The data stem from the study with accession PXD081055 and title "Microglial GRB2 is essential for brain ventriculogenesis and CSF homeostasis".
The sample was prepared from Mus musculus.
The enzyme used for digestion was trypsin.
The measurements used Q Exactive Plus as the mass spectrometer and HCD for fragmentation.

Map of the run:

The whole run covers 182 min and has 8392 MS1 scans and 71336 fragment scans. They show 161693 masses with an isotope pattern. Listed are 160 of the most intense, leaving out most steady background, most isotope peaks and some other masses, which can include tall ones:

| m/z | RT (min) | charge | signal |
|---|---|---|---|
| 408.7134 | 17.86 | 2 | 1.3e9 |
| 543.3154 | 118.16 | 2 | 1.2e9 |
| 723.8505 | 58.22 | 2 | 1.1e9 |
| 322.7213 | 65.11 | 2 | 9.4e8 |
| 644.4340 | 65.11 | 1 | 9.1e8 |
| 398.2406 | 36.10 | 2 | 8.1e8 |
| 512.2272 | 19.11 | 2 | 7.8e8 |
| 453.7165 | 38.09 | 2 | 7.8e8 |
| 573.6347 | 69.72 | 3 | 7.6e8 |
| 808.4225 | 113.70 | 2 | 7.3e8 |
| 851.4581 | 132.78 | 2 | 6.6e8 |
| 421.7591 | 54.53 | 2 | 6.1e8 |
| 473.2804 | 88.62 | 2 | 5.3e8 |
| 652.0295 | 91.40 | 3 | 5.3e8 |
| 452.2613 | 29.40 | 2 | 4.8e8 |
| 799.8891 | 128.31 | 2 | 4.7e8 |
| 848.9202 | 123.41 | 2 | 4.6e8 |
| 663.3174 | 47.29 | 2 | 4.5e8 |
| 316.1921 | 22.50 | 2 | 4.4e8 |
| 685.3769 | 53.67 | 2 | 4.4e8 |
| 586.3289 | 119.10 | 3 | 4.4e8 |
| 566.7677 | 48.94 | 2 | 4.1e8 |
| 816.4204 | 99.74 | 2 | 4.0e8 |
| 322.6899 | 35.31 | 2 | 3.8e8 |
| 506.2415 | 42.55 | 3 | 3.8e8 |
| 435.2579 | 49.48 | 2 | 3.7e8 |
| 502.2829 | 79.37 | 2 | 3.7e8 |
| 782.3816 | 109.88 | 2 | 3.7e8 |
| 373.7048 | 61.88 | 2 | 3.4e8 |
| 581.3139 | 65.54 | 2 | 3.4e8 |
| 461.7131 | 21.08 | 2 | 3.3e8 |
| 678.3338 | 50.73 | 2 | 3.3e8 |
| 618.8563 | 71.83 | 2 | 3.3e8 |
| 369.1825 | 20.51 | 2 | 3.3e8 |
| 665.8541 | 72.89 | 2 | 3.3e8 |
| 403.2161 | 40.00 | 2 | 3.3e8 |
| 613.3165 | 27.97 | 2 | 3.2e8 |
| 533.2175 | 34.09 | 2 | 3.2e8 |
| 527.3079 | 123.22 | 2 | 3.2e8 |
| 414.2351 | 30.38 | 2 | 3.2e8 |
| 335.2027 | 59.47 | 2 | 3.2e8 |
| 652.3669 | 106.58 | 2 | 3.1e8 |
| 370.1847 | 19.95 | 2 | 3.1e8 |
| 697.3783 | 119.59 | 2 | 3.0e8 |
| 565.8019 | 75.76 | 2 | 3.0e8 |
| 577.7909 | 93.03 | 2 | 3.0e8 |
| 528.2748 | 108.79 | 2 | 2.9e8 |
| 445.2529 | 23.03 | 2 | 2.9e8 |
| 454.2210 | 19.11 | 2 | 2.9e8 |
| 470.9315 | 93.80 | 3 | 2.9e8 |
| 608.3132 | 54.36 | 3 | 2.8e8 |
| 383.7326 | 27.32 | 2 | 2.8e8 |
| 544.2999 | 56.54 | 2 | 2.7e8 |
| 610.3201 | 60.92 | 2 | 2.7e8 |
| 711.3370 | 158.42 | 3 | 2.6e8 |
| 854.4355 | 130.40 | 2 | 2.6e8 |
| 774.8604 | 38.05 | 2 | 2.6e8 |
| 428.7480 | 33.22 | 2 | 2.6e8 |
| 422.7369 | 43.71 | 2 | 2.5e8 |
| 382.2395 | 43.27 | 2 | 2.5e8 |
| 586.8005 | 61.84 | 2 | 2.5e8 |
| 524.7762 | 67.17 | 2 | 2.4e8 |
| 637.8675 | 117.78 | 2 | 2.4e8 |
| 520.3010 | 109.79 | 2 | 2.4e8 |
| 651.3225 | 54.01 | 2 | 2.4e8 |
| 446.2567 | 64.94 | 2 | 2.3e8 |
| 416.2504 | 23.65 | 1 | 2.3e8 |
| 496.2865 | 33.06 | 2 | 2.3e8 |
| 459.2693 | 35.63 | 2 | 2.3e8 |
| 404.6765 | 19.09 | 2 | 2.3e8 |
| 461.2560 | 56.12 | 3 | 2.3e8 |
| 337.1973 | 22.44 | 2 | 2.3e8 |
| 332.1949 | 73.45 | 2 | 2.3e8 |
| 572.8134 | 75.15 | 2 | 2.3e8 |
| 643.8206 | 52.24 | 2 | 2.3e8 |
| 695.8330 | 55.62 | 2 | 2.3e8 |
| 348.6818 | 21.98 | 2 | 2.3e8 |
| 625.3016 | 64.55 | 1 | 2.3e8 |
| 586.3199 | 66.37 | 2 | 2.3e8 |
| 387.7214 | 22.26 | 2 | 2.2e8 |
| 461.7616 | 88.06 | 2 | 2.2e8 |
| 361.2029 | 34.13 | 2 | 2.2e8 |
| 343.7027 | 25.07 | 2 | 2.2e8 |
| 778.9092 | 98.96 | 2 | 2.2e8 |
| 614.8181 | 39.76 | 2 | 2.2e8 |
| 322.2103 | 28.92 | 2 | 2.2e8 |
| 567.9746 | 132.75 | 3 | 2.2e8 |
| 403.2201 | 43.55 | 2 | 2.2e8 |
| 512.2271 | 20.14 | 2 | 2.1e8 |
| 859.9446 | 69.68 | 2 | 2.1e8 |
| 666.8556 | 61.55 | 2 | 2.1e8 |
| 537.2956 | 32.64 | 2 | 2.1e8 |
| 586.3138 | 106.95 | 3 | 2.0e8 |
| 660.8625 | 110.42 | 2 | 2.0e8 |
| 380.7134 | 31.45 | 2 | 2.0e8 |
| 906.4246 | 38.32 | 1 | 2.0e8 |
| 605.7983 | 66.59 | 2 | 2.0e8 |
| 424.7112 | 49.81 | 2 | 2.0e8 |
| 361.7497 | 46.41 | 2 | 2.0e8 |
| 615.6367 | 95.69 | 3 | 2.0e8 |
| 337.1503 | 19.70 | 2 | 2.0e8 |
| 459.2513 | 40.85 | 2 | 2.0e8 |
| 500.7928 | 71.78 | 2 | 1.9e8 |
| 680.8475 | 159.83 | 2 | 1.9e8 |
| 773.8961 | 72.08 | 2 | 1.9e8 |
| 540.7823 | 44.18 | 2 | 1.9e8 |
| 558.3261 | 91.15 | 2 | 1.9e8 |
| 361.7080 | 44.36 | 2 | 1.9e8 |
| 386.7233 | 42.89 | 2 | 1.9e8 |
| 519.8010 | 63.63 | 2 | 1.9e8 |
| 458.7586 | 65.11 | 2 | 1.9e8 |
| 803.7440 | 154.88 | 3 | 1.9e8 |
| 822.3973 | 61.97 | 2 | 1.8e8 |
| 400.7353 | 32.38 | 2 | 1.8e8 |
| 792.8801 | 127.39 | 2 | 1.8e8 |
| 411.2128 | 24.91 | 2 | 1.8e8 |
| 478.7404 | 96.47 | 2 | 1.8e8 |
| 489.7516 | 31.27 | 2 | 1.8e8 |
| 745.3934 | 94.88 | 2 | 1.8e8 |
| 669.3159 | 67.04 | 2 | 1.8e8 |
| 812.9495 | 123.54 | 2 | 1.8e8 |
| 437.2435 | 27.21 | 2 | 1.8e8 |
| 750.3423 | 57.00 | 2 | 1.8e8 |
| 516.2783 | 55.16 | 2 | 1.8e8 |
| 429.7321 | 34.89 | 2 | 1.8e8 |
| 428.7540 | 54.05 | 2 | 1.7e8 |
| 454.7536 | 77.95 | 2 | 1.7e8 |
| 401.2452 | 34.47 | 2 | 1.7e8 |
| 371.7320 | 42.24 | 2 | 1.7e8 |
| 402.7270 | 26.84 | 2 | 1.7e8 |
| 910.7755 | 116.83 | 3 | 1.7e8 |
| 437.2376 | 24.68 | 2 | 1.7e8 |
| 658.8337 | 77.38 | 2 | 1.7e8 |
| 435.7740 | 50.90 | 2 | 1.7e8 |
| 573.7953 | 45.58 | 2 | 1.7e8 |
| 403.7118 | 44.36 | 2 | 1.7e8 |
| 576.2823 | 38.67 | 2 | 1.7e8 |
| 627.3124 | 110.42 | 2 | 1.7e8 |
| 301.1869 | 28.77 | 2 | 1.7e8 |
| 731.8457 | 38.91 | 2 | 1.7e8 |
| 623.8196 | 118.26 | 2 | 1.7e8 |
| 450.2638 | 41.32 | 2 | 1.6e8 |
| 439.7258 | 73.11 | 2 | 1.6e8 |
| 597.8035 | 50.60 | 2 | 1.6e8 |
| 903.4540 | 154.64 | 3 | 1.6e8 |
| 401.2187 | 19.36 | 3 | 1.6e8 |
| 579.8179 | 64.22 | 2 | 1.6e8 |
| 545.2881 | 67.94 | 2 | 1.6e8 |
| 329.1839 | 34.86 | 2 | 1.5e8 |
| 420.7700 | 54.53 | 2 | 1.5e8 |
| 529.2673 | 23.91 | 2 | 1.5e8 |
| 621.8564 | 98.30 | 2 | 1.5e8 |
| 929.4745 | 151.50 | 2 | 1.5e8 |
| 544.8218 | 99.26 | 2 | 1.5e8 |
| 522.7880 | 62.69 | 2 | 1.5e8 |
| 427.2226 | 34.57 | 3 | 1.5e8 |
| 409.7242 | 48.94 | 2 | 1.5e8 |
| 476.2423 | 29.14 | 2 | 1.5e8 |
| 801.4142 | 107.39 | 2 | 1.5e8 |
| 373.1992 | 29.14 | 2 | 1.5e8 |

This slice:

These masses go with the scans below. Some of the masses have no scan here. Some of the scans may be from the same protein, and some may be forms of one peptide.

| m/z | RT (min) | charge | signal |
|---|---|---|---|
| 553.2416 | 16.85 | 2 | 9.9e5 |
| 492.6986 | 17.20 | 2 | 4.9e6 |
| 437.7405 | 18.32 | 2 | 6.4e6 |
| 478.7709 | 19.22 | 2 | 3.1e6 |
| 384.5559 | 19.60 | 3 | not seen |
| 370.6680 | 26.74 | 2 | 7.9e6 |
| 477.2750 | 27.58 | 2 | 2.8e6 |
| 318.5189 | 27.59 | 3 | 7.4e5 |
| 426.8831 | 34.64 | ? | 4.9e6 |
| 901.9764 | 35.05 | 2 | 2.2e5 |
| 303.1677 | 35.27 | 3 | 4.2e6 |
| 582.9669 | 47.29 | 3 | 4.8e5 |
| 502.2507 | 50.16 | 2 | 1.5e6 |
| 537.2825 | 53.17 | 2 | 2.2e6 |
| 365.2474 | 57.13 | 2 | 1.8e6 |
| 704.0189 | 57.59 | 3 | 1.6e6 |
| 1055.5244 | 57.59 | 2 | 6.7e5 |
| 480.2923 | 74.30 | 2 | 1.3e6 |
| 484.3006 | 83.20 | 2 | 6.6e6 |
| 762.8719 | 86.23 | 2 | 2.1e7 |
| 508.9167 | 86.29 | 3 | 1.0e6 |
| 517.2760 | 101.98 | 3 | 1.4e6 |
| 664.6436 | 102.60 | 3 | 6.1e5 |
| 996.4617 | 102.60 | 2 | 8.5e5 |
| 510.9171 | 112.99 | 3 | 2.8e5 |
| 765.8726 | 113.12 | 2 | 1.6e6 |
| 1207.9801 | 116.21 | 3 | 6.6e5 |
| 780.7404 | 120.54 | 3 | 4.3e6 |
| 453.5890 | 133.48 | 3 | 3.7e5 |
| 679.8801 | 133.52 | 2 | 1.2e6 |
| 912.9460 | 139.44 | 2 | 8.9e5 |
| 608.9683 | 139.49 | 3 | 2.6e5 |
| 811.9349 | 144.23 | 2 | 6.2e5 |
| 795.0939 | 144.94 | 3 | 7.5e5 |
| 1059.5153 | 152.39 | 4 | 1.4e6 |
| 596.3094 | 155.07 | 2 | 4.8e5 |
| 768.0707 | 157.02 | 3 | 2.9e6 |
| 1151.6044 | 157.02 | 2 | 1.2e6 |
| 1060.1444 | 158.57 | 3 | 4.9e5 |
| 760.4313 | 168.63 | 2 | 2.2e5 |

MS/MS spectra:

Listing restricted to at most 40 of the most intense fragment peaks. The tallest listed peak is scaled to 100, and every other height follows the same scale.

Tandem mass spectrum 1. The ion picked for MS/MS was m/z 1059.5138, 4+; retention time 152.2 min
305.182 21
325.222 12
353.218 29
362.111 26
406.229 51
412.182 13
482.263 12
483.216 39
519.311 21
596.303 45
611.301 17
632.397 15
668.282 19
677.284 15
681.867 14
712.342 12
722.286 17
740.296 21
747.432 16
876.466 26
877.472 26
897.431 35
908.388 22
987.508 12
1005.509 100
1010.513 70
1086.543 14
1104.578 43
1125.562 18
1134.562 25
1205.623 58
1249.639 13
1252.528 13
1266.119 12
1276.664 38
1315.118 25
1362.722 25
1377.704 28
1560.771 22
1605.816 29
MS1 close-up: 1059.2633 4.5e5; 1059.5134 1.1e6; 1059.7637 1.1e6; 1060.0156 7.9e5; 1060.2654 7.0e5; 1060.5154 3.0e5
Candidate: C[Carbamidomethyl]SVLGNNLKDLVDQYQQYEDASC[Carbamidomethyl]GLLSGLQAC[Carbamidomethyl]EAKASK via the M+2 peak [40%]
Labelled peaks: 305.182 (y3) | 1249.639 (y12) | 1362.722 (y13) | 681.867 (y13(2+))

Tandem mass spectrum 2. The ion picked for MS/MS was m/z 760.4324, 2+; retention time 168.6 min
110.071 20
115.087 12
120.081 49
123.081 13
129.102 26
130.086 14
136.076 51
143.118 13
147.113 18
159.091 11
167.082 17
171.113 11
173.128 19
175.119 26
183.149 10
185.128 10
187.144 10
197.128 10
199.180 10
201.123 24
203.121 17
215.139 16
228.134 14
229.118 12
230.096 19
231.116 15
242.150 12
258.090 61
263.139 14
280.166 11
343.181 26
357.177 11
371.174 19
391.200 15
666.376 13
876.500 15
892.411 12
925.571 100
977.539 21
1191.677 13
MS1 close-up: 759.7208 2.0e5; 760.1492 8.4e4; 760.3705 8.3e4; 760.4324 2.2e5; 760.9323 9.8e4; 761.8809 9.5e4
Candidate: [Gln->pyro-Glu]-QLPC[Carbamidomethyl]IPLVENLLK [60%]
Labelled peaks: 147.113 (y1) | 925.571 (y8) | 129.102 (y1-H2O) | 130.086 (y1-NH3) | 197.128 (a2)

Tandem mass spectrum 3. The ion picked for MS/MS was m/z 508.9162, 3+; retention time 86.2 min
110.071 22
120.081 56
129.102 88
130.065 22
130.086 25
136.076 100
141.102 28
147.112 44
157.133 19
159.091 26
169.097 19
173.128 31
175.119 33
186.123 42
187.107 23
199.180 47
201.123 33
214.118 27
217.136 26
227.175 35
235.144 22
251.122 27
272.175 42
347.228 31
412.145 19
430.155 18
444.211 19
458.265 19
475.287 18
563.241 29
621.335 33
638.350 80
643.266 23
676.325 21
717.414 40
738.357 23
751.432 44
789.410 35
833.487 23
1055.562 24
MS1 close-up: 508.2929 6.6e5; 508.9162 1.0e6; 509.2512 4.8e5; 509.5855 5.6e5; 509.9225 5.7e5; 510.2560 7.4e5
Candidate: NVEGQDMLYQSLK [99%]
Labelled peaks: 147.112 (y1) | 347.228 (y3) | 475.287 (y4) | 638.350 (y5) | 751.432 (y6) | 214.118 (b2) | 643.266 (b6) | 129.102 (y1-H2O) | 130.086 (y1-NH3) | 458.265 (y4-NH3) | 186.123 (a2) | 430.155 (internal-EGQD) | 136.076 (imm Y)

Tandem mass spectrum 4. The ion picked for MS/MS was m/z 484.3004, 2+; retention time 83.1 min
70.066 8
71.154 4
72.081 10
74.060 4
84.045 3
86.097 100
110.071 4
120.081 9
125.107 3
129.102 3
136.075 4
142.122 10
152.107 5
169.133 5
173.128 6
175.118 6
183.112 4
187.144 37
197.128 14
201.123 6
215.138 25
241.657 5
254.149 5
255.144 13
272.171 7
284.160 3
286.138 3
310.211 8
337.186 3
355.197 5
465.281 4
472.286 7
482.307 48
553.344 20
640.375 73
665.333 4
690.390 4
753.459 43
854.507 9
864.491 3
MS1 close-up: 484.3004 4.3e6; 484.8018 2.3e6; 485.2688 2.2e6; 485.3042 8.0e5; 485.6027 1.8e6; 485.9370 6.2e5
Candidate: LTISAPLPR [99%]
Labelled peaks: 175.118 (y1) | 272.171 (y2) | 482.307 (y4) | 241.657 (y4(2+)) | 553.344 (y5) | 640.375 (y6) | 753.459 (y7) | 854.507 (y8) | 215.138 (b2) | 255.144 (y2-NH3) | 465.281 (y4-NH3) | 197.128 (b2-H2O) | 310.211 (b3-H2O) | 187.144 (a2) | 173.128 (internal-IS-CO) | 183.112 (internal-IS-H2O) | 201.123 (internal-IS) | 70.066 (imm P) | 74.060 (imm T) | 86.097 (imm L/I)

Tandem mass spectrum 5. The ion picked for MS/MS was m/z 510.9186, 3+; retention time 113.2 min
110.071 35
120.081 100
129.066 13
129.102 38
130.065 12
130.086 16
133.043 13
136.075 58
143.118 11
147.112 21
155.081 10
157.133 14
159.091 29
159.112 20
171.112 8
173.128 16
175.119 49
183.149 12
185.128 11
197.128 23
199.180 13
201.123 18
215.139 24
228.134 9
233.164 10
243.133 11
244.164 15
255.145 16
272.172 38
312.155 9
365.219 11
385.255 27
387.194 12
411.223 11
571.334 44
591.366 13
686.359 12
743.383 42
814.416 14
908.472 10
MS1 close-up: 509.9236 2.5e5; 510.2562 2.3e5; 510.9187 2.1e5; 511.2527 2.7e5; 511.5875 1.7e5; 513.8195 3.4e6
Candidate: ELSVQC[Carbamidomethyl]AGDWLPR [99%]
Labelled peaks: 175.119 (y1) | 272.172 (y2) | 385.255 (y3) | 571.334 (y4) | 686.359 (y5) | 743.383 (y6) | 814.416 (y7) | 243.133 (b2) | 255.145 (y2-NH3) | 312.155 (b3-H2O) | 411.223 (b4-H2O) | 215.139 (a2) | 133.043 (imm C(cam)) | 159.091 (imm W)

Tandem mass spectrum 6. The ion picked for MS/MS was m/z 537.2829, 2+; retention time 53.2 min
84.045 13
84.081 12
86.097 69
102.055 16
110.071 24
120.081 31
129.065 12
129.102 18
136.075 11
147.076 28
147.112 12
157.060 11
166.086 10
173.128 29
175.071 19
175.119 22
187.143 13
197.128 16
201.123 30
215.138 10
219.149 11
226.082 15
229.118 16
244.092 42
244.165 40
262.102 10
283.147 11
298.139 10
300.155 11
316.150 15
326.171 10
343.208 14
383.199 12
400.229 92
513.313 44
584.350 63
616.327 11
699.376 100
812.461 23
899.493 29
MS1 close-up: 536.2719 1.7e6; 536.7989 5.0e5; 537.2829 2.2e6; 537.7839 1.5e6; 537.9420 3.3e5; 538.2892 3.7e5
Candidate: SSSLDALGPAR [99%]
Labelled peaks: 175.119 (y1) | 343.208 (y3) | 400.229 (y4) | 513.313 (y5) | 584.350 (y6) | 699.376 (y7) | 812.461 (y8) | 899.493 (y9) | 175.071 (b2) | 262.102 (b3) | 383.199 (y4-NH3) | 157.060 (b2-H2O) | 244.092 (b3-H2O) | 147.076 (a2) | 173.128 (internal-SL-CO) | 201.123 (internal-SL) | 229.118 (internal-LD) | 298.139 (internal-SLD-H2O) | 300.155 (internal-LDA) | 316.150 (internal-SLD) | 86.097 (imm L/I)

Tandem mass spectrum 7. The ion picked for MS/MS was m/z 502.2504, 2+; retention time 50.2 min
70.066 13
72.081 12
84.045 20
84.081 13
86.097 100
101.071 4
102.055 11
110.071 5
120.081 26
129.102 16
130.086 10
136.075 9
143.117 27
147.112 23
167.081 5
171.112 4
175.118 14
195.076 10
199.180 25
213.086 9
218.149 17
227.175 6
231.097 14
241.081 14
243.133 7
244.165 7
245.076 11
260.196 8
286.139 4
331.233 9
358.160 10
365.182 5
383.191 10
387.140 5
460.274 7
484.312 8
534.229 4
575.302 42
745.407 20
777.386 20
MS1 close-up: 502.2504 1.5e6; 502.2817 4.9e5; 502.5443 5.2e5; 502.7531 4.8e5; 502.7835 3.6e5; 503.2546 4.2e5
Candidate: EEGIDELAK [99%]
Labelled peaks: 147.112 (y1) | 218.149 (y2) | 331.233 (y3) | 460.274 (y4) | 575.302 (y5) | 745.407 (y7) | 129.102 (y1-H2O) | 130.086 (y1-NH3) | 241.081 (b2-H2O) | 102.055 (a1) | 231.097 (a2) | 143.117 (internal-GI-CO) | 171.112 (internal-GI) | 243.133 (internal-EL) | 245.076 (internal-DE) | 286.139 (internal-GID) | 358.160 (internal-IDE) | 84.045 (imm E-H2O) | 84.081 (imm K-NH3) | 86.097 (imm L/I)

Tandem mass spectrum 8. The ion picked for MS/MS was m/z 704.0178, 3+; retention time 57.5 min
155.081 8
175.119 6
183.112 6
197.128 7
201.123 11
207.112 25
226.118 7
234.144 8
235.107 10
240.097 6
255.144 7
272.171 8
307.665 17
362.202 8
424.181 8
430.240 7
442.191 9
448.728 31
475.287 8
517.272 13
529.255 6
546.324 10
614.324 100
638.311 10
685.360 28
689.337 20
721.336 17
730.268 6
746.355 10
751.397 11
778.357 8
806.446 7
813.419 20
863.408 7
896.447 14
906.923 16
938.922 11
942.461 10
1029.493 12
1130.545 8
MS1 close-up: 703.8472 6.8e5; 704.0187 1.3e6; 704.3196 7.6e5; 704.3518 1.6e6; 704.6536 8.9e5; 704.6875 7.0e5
Candidate: GPASEPVLTQTSEQAPSSAPR [99%]
Labelled peaks: 175.119 (y1) | 272.171 (y2) | 430.240 (y4) | 517.272 (y5) | 614.324 (y6) | 307.665 (y6(2+)) | 685.360 (y7) | 813.419 (y8) | 942.461 (y9) | 1029.493 (y10) | 1130.545 (y11) | 155.081 (b2) | 226.118 (b3) | 442.191 (b5) | 638.311 (b7) | 751.397 (b8) | 255.144 (y2-NH3) | 207.112 (y4-NH3(2+)) | 424.181 (b5-H2O) | 197.128 (internal-PV)
Further peaks fit a co-eluting peptide: EVDEQM[Oxidation]LAIQSK (2+, m/z 703.85): 234.144 (y2) | 362.202 (y3) | 475.287 (y4) | 546.324 (y5) | 806.446 (y7)

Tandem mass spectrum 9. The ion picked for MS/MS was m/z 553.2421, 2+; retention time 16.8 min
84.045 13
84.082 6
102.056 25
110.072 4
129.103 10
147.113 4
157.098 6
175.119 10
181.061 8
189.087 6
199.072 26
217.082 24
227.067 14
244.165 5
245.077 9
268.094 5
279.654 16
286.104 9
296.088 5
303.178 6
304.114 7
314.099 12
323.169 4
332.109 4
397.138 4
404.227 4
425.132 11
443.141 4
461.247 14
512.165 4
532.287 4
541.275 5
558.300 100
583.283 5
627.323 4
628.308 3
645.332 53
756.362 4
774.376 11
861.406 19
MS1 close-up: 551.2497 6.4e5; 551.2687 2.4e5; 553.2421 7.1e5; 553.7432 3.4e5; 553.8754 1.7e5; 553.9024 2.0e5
Candidate: EDSESPGTQR [99%]
Labelled peaks: 175.119 (y1) | 303.178 (y2) | 404.227 (y3) | 461.247 (y4) | 558.300 (y5) | 279.654 (y5(2+)) | 645.332 (y6) | 323.169 (y6(2+)) | 774.376 (y7) | 861.406 (y8) | 245.077 (b2) | 332.109 (b3) | 541.275 (y5-NH3) | 627.323 (y6-H2O) | 628.308 (y6-NH3) | 756.362 (y7-H2O) | 227.067 (b2-H2O) | 314.099 (b3-H2O) | 443.141 (b4-H2O) | 102.056 (a1) | 217.082 (a2) | 304.114 (a3) | 84.045 (imm E-H2O)

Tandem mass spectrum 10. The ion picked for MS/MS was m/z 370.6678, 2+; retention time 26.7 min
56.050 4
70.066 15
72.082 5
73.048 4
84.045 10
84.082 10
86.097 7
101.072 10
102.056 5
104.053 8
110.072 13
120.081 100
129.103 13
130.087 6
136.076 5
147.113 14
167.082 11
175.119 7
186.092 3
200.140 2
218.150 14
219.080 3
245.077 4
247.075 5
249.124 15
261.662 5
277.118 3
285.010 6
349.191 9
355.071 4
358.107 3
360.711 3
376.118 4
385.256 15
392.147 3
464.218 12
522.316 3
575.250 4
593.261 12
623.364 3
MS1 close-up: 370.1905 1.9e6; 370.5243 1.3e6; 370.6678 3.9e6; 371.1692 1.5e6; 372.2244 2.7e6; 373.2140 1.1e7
Candidate: not identified

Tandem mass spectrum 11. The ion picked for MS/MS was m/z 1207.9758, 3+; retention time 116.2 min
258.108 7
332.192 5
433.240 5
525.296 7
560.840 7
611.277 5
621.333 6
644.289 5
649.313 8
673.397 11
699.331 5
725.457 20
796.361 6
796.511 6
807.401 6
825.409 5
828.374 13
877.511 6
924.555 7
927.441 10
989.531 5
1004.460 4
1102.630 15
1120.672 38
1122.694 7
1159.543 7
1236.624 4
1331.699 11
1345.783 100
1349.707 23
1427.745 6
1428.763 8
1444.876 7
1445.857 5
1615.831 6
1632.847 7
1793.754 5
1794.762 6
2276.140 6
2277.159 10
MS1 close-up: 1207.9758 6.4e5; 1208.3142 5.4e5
Candidate: EAKPVPQEQQTLPSVSAEQEVPQPVQAPASLLPK via the M+1 peak [90%]
Labelled peaks: 725.457 (y7) | 924.555 (y9) | 1120.672 (y11) | 560.840 (y11(2+)) | 1345.783 (y13) | 673.397 (y13(2+)) | 1236.624 (b11) | 1349.707 (b12) | 1632.847 (b15) | 2276.140 (b21) | 1427.745 (y27-NH3(2+)) | 1331.699 (b12-H2O) | 1615.831 (b15-NH3) | 258.108 (internal-QE) | 611.277 (internal-PQEQQ) | 621.333 (internal-PQPVQA) | 2277.159 (b21 iso1)

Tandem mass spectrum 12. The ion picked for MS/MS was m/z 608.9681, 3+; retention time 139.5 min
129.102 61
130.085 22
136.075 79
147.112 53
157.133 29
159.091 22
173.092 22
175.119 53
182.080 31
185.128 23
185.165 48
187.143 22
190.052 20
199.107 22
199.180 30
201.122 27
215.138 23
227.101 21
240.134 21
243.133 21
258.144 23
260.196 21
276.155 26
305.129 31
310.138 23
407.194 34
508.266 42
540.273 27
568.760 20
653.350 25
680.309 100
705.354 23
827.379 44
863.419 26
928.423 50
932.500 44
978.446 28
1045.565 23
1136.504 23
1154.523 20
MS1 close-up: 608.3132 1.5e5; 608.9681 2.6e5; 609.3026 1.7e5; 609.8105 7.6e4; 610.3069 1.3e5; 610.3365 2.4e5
Candidate: IATQGSLPETFGDFWR [90%]
Labelled peaks: 175.119 (y1) | 508.266 (y3) | 680.309 (y5) | 827.379 (y6) | 928.423 (y7) | 1154.523 (y9) | 185.128 (b2) | 1136.504 (y9-H2O) | 568.760 (y9-H2O(2+)) | 540.273 (b6-H2O) | 653.350 (b7-H2O) | 157.133 (a2) | 240.134 (internal-GSL-H2O) | 258.144 (internal-GSL) | 159.091 (imm W)

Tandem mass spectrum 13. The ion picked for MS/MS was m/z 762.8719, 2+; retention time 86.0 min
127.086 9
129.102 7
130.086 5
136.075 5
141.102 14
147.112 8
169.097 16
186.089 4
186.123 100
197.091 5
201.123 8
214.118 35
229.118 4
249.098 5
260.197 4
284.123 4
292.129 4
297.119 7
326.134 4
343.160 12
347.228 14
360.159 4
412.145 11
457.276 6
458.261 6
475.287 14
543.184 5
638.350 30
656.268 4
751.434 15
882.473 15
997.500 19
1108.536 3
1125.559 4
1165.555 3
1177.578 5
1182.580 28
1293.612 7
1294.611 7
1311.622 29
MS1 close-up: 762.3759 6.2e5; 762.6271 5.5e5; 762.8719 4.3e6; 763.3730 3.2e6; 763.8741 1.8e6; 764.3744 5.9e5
Same neutral mass as scan 3, in a different charge state and at about the same time. The peaks in common include scan 3's b2, y1, y3, y4, y5 and y6.
Candidate: NVEGQDMLYQSLK [99%]
Labelled peaks: 147.112 (y1) | 260.197 (y2) | 347.228 (y3) | 475.287 (y4) | 638.350 (y5) | 751.434 (y6) | 882.473 (y7) | 997.500 (y8) | 1125.559 (y9) | 1182.580 (y10) | 1311.622 (y11) | 214.118 (b2) | 343.160 (b3) | 129.102 (y1-H2O) | 130.086 (y1-NH3) | 457.276 (y4-H2O) | 458.261 (y4-NH3) | 1108.536 (y9-NH3) | 1165.555 (y10-NH3) | 1293.612 (y11-H2O) | 197.091 (b2-NH3) | 326.134 (b3-NH3) | 186.123 (a2) | 186.089 (internal-GQ) | 201.123 (internal-SL) | 229.118 (internal-VE) | 292.129 (internal-YQ) | 360.159 (internal-DML) | 136.075 (imm Y) | 1294.611 (y11-H2O iso1)

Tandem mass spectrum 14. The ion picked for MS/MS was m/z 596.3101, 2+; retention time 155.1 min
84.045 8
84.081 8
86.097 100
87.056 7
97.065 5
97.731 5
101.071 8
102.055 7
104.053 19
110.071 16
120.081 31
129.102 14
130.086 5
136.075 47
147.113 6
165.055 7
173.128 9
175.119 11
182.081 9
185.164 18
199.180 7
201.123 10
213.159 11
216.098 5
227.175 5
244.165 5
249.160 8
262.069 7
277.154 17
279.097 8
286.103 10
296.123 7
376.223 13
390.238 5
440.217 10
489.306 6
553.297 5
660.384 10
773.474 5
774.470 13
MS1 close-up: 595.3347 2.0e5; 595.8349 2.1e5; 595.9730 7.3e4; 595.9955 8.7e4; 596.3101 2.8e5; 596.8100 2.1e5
Candidate: LVYLYLMNY [80%]
Labelled peaks: 182.081 (y1) | 296.123 (y2) | 213.159 (b2) | 376.223 (b3) | 489.306 (b4) | 279.097 (y2-NH3) | 185.164 (a2) | 249.160 (internal-YL-CO) | 277.154 (internal-YL) | 390.238 (internal-LYL) | 440.217 (internal-YLY) | 553.297 (internal-YLYL) | 86.097 (imm L/I) | 87.056 (imm N) | 104.053 (imm M) | 136.075 (imm Y)

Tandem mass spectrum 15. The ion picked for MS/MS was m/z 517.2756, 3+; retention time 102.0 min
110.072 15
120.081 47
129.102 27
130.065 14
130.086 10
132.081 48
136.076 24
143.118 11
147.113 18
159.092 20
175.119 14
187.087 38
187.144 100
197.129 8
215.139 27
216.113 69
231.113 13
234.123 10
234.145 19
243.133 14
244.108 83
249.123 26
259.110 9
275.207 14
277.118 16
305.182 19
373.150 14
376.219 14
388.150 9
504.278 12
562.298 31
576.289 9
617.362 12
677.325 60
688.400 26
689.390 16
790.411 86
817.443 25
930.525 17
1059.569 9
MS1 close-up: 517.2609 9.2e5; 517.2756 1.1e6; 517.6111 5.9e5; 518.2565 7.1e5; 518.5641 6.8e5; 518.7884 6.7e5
Candidate: TLEFELEALNDKK [99%]
Labelled peaks: 147.113 (y1) | 275.207 (y2) | 504.278 (y4) | 617.362 (y5) | 688.400 (y6) | 817.443 (y7) | 930.525 (y8) | 1059.569 (y9) | 215.139 (b2) | 129.102 (y1-H2O) | 130.086 (y1-NH3) | 197.129 (b2-H2O) | 187.144 (a2) | 120.081 (imm F)
Further peaks fit a co-eluting peptide: GWIDWAASK (2+, m/z 517.26): 234.145 (y2) | 244.108 (b2) | 305.182 (y3) | 376.219 (y4) | 562.298 (y5) | 677.325 (y6) | 790.411 (y7)

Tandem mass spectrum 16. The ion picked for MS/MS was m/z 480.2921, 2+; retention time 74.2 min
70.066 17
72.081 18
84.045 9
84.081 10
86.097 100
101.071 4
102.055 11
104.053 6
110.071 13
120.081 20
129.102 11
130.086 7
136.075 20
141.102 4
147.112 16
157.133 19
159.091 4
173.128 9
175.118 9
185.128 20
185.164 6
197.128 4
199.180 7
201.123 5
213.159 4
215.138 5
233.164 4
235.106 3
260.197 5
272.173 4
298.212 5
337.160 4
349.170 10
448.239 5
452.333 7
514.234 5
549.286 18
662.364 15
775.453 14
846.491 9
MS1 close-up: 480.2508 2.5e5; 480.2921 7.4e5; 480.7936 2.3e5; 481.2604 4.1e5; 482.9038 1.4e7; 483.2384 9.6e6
Candidate: IALITVSDK [99%]
Labelled peaks: 147.112 (y1) | 349.170 (y3) | 448.239 (y4) | 549.286 (y5) | 662.364 (y6) | 775.453 (y7) | 846.491 (y8) | 185.128 (b2) | 298.212 (b3) | 129.102 (y1-H2O) | 130.086 (y1-NH3) | 157.133 (a2) | 173.128 (internal-TV-CO) | 197.128 (internal-IT-H2O) | 201.123 (internal-TV) | 215.138 (internal-IT) | 72.081 (imm V) | 84.081 (imm K-NH3) | 86.097 (imm L/I)

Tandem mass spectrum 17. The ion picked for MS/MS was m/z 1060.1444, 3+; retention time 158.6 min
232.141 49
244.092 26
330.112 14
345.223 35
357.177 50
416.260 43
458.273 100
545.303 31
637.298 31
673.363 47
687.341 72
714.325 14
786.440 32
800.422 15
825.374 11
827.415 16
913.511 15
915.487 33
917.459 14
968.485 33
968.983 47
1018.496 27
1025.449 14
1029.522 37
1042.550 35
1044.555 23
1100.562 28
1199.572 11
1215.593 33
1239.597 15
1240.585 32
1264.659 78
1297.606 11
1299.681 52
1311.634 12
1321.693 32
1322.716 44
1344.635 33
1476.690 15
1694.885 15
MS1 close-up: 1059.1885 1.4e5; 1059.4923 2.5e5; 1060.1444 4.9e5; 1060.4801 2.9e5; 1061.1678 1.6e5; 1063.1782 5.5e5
Candidate: IDQIEDLQDQLEDMM[Oxidation]EDANEIQEALGR via the M+1 peak [55%] / IDQIEDLQDQLEDM[Oxidation]MEDANEIQEALGR via the M+1 peak [40%]
The doubt is over which residue is modified.
Labelled peaks (best match): 232.141 (y2) | 345.223 (y3) | 416.260 (y4) | 545.303 (y5) | 673.363 (y6) | 786.440 (y7) | 915.487 (y8) | 1029.522 (y9) | 1100.562 (y10) | 1215.593 (y11) | 1344.635 (y12) | 357.177 (b3) | 714.325 (b6) | 827.415 (b7) | 1311.634 (b11)

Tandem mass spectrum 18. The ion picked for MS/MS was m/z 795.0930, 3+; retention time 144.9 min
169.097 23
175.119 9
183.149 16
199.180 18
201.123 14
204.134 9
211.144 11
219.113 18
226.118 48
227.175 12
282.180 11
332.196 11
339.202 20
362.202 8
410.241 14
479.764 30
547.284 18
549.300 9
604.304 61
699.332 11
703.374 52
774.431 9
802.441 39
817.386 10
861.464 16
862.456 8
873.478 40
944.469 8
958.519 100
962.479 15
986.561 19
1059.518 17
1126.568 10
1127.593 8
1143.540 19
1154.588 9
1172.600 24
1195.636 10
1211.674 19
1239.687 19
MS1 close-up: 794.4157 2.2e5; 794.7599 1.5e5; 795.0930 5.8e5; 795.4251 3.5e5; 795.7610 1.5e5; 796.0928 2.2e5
Candidate: SALGQSC[Carbamidomethyl]LLELPQIAVVGGQSAGK [90%]
Labelled peaks: 204.134 (y2) | 362.202 (y4) | 547.284 (y6) | 604.304 (y7) | 703.374 (y8) | 802.441 (y9) | 873.478 (y10) | 986.561 (y11) | 1211.674 (y13) | 817.386 (b8) | 1059.518 (b10) | 1172.600 (b11) | 549.300 (y12-NH3(2+)) | 1154.588 (b11-H2O) | 183.149 (internal-LP-CO) | 199.180 (internal-LL-CO) | 211.144 (internal-LP) | 226.118 (internal-PQ) | 227.175 (internal-LL) | 339.202 (internal-LPQ) | 410.241 (internal-PQIA)

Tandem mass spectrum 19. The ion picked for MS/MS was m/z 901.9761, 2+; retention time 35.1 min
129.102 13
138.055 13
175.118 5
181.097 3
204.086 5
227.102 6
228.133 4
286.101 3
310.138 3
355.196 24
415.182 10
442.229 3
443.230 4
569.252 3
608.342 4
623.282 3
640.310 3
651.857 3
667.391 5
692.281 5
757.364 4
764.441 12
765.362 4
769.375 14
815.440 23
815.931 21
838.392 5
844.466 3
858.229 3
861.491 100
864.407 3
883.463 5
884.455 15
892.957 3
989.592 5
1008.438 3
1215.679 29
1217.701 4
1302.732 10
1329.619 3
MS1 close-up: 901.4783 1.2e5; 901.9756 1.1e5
Candidate: ATPTESPEKPPPPAVQR via the M+1 peak [99%]
Labelled peaks: 175.118 (y1) | 667.391 (y6) | 764.441 (y7) | 861.491 (y8) | 989.592 (y9) | 1215.679 (y11) | 608.342 (y11(2+)) | 1302.732 (y12) | 651.857 (y12(2+)) | 815.440 (y15(2+)) | 844.466 (y8-NH3) | 569.252 (b6-H2O) | 892.957 (prec-NH3(2+)) | 227.102 (internal-PE) | 228.133 (internal-VQ) | 355.196 (internal-PEK) | 415.182 (internal-PTES) | 442.229 (internal-SPEK)

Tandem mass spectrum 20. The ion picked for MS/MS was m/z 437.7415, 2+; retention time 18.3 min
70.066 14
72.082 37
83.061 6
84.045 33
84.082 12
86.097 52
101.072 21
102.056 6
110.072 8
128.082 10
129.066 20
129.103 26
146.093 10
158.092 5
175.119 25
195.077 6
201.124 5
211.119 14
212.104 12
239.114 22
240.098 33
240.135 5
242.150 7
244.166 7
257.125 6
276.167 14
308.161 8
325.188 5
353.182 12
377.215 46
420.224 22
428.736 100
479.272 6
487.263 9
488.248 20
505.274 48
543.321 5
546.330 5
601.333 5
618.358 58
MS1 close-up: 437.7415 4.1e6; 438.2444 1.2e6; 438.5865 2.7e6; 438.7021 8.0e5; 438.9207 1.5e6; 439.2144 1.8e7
Candidate: QQLQTTR [99%]
Labelled peaks: 175.119 (y1) | 276.167 (y2) | 377.215 (y3) | 505.274 (y4) | 618.358 (y5) | 257.125 (b2) | 158.092 (y1-NH3) | 487.263 (y4-H2O) | 488.248 (y4-NH3) | 601.333 (y5-NH3) | 239.114 (b2-H2O) | 240.098 (b2-NH3) | 353.182 (b3-NH3) | 101.072 (a1) | 428.736 (prec-H2O(2+)) | 242.150 (internal-QL) | 84.045 (imm Q-NH3) | 86.097 (imm L/I)

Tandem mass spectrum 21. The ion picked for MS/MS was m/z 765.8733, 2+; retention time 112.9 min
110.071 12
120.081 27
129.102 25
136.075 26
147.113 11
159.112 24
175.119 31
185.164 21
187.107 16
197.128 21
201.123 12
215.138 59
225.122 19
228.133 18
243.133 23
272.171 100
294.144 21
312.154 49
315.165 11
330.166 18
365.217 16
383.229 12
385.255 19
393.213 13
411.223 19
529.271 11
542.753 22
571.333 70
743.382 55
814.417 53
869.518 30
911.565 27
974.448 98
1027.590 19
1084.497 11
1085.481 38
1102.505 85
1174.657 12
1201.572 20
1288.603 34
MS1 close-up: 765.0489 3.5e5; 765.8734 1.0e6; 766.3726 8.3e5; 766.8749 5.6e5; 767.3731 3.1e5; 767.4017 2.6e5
The same neutral mass as scan 5, in a different charge state and at about the same time. Shared peaks include scan 5's b2, y1, y2, y3, y4, y6 and y7.
Candidate: ELSVQC[Carbamidomethyl]AGDWLPR [99%]
Labelled peaks: 175.119 (y1) | 272.171 (y2) | 385.255 (y3) | 571.333 (y4) | 743.382 (y6) | 814.417 (y7) | 974.448 (y8) | 1102.505 (y9) | 1201.572 (y10) | 1288.603 (y11) | 243.133 (b2) | 330.166 (b3) | 1084.497 (y9-H2O) | 1085.481 (y9-NH3) | 542.753 (y9-H2O(2+)) | 225.122 (b2-H2O) | 312.154 (b3-H2O) | 411.223 (b4-H2O) | 215.138 (a2) | 159.112 (internal-SV-CO) | 187.107 (internal-SV) | 201.123 (internal-LS) | 228.133 (internal-VQ) | 315.165 (internal-SVQ)

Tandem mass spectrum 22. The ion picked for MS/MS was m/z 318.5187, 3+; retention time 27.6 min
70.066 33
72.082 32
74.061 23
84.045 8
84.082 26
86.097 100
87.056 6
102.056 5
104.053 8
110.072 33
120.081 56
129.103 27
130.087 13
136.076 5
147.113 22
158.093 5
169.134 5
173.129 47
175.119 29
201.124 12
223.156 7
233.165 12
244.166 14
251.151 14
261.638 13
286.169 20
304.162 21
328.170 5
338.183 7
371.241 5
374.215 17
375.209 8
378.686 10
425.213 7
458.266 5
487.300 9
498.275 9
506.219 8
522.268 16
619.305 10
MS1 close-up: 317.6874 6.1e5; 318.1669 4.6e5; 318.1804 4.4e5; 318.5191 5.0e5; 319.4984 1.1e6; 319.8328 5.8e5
Candidate: SIVEHVAAK [90%]
Labelled peaks: 147.113 (y1) | 74.061 (y1(2+)) | 201.124 (b2) | 129.103 (y1-H2O) | 130.087 (y1-NH3) | 173.129 (a2) | 72.082 (imm V) | 84.045 (imm E-H2O) | 84.082 (imm K-NH3) | 86.097 (imm L/I) | 102.056 (imm E) | 110.072 (imm H)

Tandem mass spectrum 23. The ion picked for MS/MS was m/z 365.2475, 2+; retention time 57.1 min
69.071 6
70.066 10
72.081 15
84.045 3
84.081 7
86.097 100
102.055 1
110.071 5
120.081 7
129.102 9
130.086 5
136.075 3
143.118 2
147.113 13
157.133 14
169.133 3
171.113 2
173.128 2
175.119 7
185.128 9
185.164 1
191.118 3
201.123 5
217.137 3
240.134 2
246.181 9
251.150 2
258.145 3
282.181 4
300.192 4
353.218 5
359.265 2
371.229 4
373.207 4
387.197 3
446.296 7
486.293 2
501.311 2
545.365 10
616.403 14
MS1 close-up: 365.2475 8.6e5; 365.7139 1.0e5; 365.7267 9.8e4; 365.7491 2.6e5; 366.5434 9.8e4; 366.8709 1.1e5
Candidate: IAVSIVK [60%] / IAVSLVK [30%] / LAVSLVK [10%]
I/L variants: identical fragment masses.
Labelled peaks (best match): 147.113 (y1) | 246.181 (y2) | 359.265 (y3) | 446.296 (y4) | 545.365 (y5) | 616.403 (y6) | 185.128 (b2) | 371.229 (b4) | 129.102 (y1-H2O) | 130.086 (y1-NH3) | 300.192 (y6-NH3(2+)) | 353.218 (b4-H2O) | 157.133 (a2) | 143.118 (internal-AV-CO) | 171.113 (internal-AV) | 173.128 (internal-SI-CO) | 201.123 (internal-SI) | 240.134 (internal-AVS-H2O) | 258.145 (internal-AVS) | 72.081 (imm V) | 84.081 (imm K-NH3) | 86.097 (imm L/I)

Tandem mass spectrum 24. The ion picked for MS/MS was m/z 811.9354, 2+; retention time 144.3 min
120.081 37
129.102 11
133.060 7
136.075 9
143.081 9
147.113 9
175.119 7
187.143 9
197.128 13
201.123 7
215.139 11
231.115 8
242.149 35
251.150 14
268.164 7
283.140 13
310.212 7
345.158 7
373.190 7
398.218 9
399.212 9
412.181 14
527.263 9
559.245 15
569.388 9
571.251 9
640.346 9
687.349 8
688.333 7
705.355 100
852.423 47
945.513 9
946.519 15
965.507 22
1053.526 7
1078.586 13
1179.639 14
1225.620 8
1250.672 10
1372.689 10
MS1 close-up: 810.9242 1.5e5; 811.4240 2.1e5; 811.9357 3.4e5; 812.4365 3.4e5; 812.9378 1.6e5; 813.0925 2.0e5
Candidate: AAVMATLLFPGQEFK [99%]
Labelled peaks: 147.113 (y1) | 705.355 (y6) | 852.423 (y7) | 965.507 (y8) | 1078.586 (y9) | 1179.639 (y10) | 1250.672 (y11) | 143.081 (b2) | 242.149 (b3) | 373.190 (b4) | 129.102 (y1-H2O) | 687.349 (y6-H2O) | 688.333 (y6-NH3) | 527.263 (b6-H2O) | 640.346 (b7-H2O) | 187.143 (internal-TL-CO) | 197.128 (internal-TL-H2O) | 215.139 (internal-TL) | 231.115 (internal-VM) | 283.140 (internal-PGQ) | 412.181 (internal-PGQE) | 120.081 (imm F)

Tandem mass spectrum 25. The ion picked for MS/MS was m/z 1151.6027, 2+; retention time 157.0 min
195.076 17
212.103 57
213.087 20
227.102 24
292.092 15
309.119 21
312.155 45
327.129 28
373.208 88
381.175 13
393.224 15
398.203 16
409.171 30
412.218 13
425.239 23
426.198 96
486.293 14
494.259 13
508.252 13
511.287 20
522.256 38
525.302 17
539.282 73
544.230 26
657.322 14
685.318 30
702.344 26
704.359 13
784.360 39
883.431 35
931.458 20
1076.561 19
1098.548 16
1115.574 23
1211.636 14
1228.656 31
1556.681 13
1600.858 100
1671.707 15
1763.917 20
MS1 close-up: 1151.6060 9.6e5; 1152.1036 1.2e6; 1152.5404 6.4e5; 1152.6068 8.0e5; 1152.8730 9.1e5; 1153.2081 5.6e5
Candidate: NPDVLYPSLNIGSFDLAIPEK [90%]
Labelled peaks: 373.208 (y3) | 486.293 (y4) | 1076.561 (y10) | 1600.858 (y15) | 1763.917 (y16) | 212.103 (b2) | 327.129 (b3) | 426.198 (b4) | 539.282 (b5) | 702.344 (b6) | 195.076 (b2-NH3) | 309.119 (b3-H2O) | 409.171 (b4-NH3) | 522.256 (b5-NH3) | 685.318 (b6-NH3) | 398.203 (a4) | 511.287 (a5) | 213.087 (internal-PD) | 227.102 (internal-PE) | 312.155 (internal-PDV) | 412.218 (internal-PSLN) | 425.239 (internal-PDVL) | 525.302 (internal-PSLNI)

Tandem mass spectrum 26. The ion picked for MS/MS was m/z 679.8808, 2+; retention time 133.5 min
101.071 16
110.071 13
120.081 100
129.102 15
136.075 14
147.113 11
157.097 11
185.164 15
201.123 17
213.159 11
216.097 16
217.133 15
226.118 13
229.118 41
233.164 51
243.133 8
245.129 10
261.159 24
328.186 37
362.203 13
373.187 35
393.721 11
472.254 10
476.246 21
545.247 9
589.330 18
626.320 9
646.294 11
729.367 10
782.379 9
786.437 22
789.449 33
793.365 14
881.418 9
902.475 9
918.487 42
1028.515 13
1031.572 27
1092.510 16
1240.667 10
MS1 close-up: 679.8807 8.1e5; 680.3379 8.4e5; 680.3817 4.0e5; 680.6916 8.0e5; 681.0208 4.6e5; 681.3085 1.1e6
Candidate: LDVLESLLNSQK [99%]
Labelled peaks: 147.113 (y1) | 362.203 (y3) | 476.246 (y4) | 589.330 (y5) | 789.449 (y7) | 918.487 (y8) | 1031.572 (y9) | 229.118 (b2) | 328.186 (b3) | 129.102 (y1-H2O) | 201.123 (a2) | 101.071 (imm Q)
Further peaks fit a co-eluting peptide: FLSQPFQVAEVFTGHM[Oxidation]GK (3+, m/z 680.34): 261.159 (b2) | 545.247 (y5) | 646.294 (y6) | 793.365 (y7) | 1092.510 (y10)

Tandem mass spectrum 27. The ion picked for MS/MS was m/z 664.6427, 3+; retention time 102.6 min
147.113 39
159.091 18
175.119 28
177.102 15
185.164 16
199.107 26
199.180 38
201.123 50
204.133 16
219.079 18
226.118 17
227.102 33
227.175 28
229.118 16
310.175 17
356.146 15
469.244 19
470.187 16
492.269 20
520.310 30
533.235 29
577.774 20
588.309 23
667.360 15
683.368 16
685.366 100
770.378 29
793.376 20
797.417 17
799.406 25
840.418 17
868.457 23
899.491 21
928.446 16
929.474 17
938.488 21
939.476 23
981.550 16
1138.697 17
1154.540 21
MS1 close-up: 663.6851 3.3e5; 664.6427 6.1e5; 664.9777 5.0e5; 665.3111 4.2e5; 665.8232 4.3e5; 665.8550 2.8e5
Candidate: M[Oxidation]ASNIFGTPEENPPSWAK [90%]
Labelled peaks: 147.113 (y1) | 588.309 (y5) | 685.366 (y6) | 799.406 (y7) | 928.446 (y8) | 1154.540 (y10) | 577.774 (y10(2+)) | 219.079 (b2) | 533.235 (b5) | 201.123 (y2-NH3) | 667.360 (y6-H2O) | 470.187 (internal-PEEN) | 159.091 (imm W)
Further peaks fit a co-eluting peptide: LLDPQTNTEIANYPIYK (3+, m/z 665.01): 227.175 (b2) | 310.175 (y2) | 520.310 (y4) | 683.368 (y5) | 797.417 (y6) | 868.457 (y7)

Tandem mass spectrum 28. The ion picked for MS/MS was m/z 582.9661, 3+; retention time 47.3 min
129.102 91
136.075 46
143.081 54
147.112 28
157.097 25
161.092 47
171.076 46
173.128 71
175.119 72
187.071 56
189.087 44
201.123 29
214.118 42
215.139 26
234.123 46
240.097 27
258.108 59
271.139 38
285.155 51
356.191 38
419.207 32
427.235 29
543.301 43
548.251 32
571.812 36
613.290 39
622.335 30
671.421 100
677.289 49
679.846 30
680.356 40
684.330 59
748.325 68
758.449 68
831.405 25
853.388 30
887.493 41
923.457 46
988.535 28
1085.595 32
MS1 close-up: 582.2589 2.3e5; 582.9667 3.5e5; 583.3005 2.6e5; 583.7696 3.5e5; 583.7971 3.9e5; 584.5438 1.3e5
Candidate: STSIDTGPTESPASLKR [99%]
Labelled peaks: 175.119 (y1) | 671.421 (y6) | 758.449 (y7) | 887.493 (y8) | 988.535 (y9) | 1085.595 (y10) | 543.301 (y10(2+)) | 571.812 (y11(2+)) | 622.335 (y12(2+)) | 679.846 (y13(2+)) | 189.087 (b2) | 171.076 (b2-H2O) | 258.108 (b3-H2O) | 161.092 (a2)

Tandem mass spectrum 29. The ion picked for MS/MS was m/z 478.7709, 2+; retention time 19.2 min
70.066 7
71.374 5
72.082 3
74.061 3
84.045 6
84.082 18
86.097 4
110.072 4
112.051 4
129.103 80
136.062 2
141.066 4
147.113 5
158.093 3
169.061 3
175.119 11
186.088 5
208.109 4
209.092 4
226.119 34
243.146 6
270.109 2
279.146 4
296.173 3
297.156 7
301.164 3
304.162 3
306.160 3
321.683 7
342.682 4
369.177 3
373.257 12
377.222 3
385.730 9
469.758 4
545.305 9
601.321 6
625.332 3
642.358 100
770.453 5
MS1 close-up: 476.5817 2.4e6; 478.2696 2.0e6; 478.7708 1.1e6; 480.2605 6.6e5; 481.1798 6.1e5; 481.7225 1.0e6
Candidate: unknown

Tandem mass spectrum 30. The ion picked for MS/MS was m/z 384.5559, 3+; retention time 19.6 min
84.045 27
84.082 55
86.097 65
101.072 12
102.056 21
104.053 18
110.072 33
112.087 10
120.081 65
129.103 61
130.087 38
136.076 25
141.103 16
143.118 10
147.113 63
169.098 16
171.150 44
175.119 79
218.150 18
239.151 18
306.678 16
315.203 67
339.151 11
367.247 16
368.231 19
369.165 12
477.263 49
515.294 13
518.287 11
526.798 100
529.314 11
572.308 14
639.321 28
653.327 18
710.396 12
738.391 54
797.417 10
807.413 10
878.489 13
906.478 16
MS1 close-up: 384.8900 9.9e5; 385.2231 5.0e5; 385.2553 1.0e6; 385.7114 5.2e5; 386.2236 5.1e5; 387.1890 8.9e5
Candidate: VVRPQGAEPAK [99%]
Labelled peaks: 147.113 (y1) | 218.150 (y2) | 315.203 (y3) | 572.308 (y6) | 797.417 (y8) | 477.263 (y9(2+)) | 526.798 (y10(2+)) | 129.103 (y1-H2O) | 130.087 (y1-NH3) | 518.287 (y10-NH3(2+)) | 171.150 (a2) | 84.045 (imm E-H2O) | 84.082 (imm K-NH3) | 101.072 (imm Q) | 102.056 (imm E) | 112.087 (imm R-NH3)

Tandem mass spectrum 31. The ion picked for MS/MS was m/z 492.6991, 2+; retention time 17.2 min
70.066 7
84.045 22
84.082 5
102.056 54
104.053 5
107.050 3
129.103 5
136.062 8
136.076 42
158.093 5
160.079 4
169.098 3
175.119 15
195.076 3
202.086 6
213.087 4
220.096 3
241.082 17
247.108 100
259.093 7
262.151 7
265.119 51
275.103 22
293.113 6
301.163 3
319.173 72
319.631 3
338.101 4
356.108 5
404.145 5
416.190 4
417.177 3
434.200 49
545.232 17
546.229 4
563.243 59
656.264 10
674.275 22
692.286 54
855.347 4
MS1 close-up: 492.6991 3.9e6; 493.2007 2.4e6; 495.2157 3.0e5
Candidate: EYEEDGSR [99%]
Labelled peaks: 175.119 (y1) | 262.151 (y2) | 319.173 (y3) | 434.200 (y4) | 563.243 (y5) | 692.286 (y6) | 855.347 (y7) | 293.113 (b2) | 158.093 (y1-NH3) | 301.163 (y3-H2O) | 416.190 (y4-H2O) | 417.177 (y4-NH3) | 545.232 (y5-H2O) | 674.275 (y6-H2O) | 275.103 (b2-H2O) | 404.145 (b3-H2O) | 102.056 (a1) | 265.119 (a2) | 241.082 (internal-EE-H2O) | 259.093 (internal-EE) | 84.045 (imm E-H2O) | 136.076 (imm Y)

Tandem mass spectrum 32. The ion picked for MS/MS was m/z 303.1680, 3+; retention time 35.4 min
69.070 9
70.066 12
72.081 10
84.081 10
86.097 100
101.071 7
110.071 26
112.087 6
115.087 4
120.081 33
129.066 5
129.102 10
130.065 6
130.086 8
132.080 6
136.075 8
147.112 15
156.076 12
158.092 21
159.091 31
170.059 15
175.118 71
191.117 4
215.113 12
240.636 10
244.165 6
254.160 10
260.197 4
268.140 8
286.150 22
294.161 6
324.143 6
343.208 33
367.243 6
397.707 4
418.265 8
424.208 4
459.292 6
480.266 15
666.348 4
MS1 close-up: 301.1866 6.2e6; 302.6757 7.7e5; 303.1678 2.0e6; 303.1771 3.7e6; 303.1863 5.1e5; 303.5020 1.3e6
Candidate: IGAWHPAR [99%]
Labelled peaks: 175.118 (y1) | 343.208 (y3) | 480.266 (y4) | 240.636 (y4(2+)) | 666.348 (y5) | 397.707 (y7(2+)) | 158.092 (y1-NH3) | 101.071 (internal-GA-CO) | 129.066 (internal-GA) | 324.143 (internal-WH) | 70.066 (imm P) | 86.097 (imm L/I) | 110.071 (imm H) | 112.087 (imm R-NH3) | 159.091 (imm W)

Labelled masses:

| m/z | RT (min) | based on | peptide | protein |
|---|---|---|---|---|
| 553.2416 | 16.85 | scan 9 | EDSESPGTQR | Jpt1 |
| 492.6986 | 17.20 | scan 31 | EYEEDGSR | Actr1b |
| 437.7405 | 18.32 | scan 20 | QQLQTTR | Prpf19 |
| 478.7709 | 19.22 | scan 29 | not assigned | - |
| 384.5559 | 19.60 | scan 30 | VVRPQGAEPAK | Camsap2 |
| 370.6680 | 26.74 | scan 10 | not assigned | - |
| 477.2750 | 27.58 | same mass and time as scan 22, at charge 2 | SIVEHVAAK | Psph |
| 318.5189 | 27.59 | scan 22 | SIVEHVAAK | Psph |
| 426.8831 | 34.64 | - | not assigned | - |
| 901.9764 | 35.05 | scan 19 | ATPTESPEKPPPPAVQR via the M+1 peak | Uncharacterized protein C1orf198 homolog (Q8C3W1) |
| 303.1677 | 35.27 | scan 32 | IGAWHPAR | Rpl3 (or a close relative) |
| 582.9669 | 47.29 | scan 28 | STSIDTGPTESPASLKR | Itsn1 |
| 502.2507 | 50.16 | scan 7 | EEGIDELAK | Psph |
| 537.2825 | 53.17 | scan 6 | SSSLDALGPAR | Uncharacterized protein C1orf198 homolog (Q8C3W1) |
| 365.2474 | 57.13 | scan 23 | IAVSIVK (I or L uncertain) | Map2k6 (or a close relative) |
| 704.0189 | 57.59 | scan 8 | GPASEPVLTQTSEQAPSSAPR | Ptprd |
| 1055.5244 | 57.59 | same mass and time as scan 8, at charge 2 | GPASEPVLTQTSEQAPSSAPR | Ptprd |
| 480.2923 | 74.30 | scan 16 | IALITVSDK | Pcdh9 |
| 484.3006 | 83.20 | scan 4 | LTISAPLPR | Dnm3 |
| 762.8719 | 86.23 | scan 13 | NVEGQDMLYQSLK | Ap2b1 (or a close relative) |
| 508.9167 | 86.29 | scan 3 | NVEGQDMLYQSLK | Ap2b1 (or a close relative) |
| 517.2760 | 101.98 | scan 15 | TLEFELEALNDKK | Itsn1 |
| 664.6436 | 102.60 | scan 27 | M[Oxidation]ASNIFGTPEENPPSWAK | Jpt1 |
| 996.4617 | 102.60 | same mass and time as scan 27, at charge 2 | M[Oxidation]ASNIFGTPEENPPSWAK | Jpt1 |
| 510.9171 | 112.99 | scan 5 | ELSVQC[Carbamidomethyl]AGDWLPR | Alg2 |
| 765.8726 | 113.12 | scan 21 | ELSVQC[Carbamidomethyl]AGDWLPR | Alg2 |
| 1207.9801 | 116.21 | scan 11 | EAKPVPQEQQTLPSVSAEQEVPQPVQAPASLLPK via the M+1 peak | Uncharacterized protein C1orf198 homolog (Q8C3W1) |
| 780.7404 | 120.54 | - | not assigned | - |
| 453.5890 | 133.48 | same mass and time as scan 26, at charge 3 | LDVLESLLNSQK | Dst |
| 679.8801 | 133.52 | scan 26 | LDVLESLLNSQK | Dst |
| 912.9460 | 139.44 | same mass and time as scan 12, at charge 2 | IATQGSLPETFGDFWR | Ptprd |
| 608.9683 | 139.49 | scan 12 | IATQGSLPETFGDFWR | Ptprd |
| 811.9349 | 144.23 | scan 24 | AAVMATLLFPGQEFK | Apip |
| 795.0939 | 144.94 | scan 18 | SALGQSC[Carbamidomethyl]LLELPQIAVVGGQSAGK | Dnm3 |
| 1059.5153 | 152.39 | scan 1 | C[Carbamidomethyl]SVLGNNLKDLVDQYQQYEDASC[Carbamidomethyl]GLLSGLQAC[Carbamidomethyl]EAKASK via the M+2 peak (only a guess) | Dst, if the peptide is right |
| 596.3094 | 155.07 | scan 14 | LVYLYLMNY (uncertain) | Ap2b1 (or a close relative), if the peptide is right |
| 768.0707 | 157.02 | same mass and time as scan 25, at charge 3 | NPDVLYPSLNIGSFDLAIPEK | Alg2 |
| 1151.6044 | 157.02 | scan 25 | NPDVLYPSLNIGSFDLAIPEK | Alg2 |
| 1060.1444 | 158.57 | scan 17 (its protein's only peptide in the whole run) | IDQIEDLQDQLEDMM[Oxidation]EDANEIQEALGR via the M+1 peak (site uncertain) | Chmp5 (rests on one peptide) |
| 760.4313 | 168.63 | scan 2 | [Gln->pyro-Glu]-QLPC[Carbamidomethyl]IPLVENLLK (uncertain) | Camsap2, if the peptide is right |

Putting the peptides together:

- Scans 4 and 18: 2 peptides of Dynamin-3 (Dnm3, Q8BZ98). These scans cover residues 21-44 and 774-782 of its 863 residues.
- Scans 5, 21 and 25: 2 peptides of Alpha-1,3/1,6-mannosyltransferase ALG2 (Alg2, Q9DBE8). These scans cover residues 65-77 and 195-215 of its 415 residues.
- Scans 6, 11 and 19: 3 peptides of Uncharacterized protein C1orf198 homolog (Q8C3W1). These scans cover residues 174-184 and 239-289 of its 322 residues.
- Scans 7 and 22: 2 peptides of Phosphoserine phosphatase (Psph, Q99LS3). These scans cover residues 28-36 and 114-122 of its 225 residues.
- Scans 8 and 12: 2 peptides of Receptor-type tyrosine-protein phosphatase delta (Ptprd, Q64487). These scans cover residues 402-422 and 1426-1441 of its 1912 residues.
- Scans 9 and 27: 2 peptides of Jupiter microtubule associated homolog 1 (Jpt1, P97825). These scans cover residues 47-64 and 75-84 of its 154 residues.
- Scans 15 and 28: 2 peptides of Intersectin-1 (Itsn1, Q9Z0R4). These scans cover residues 476-488 and 969-985 of its 1714 residues.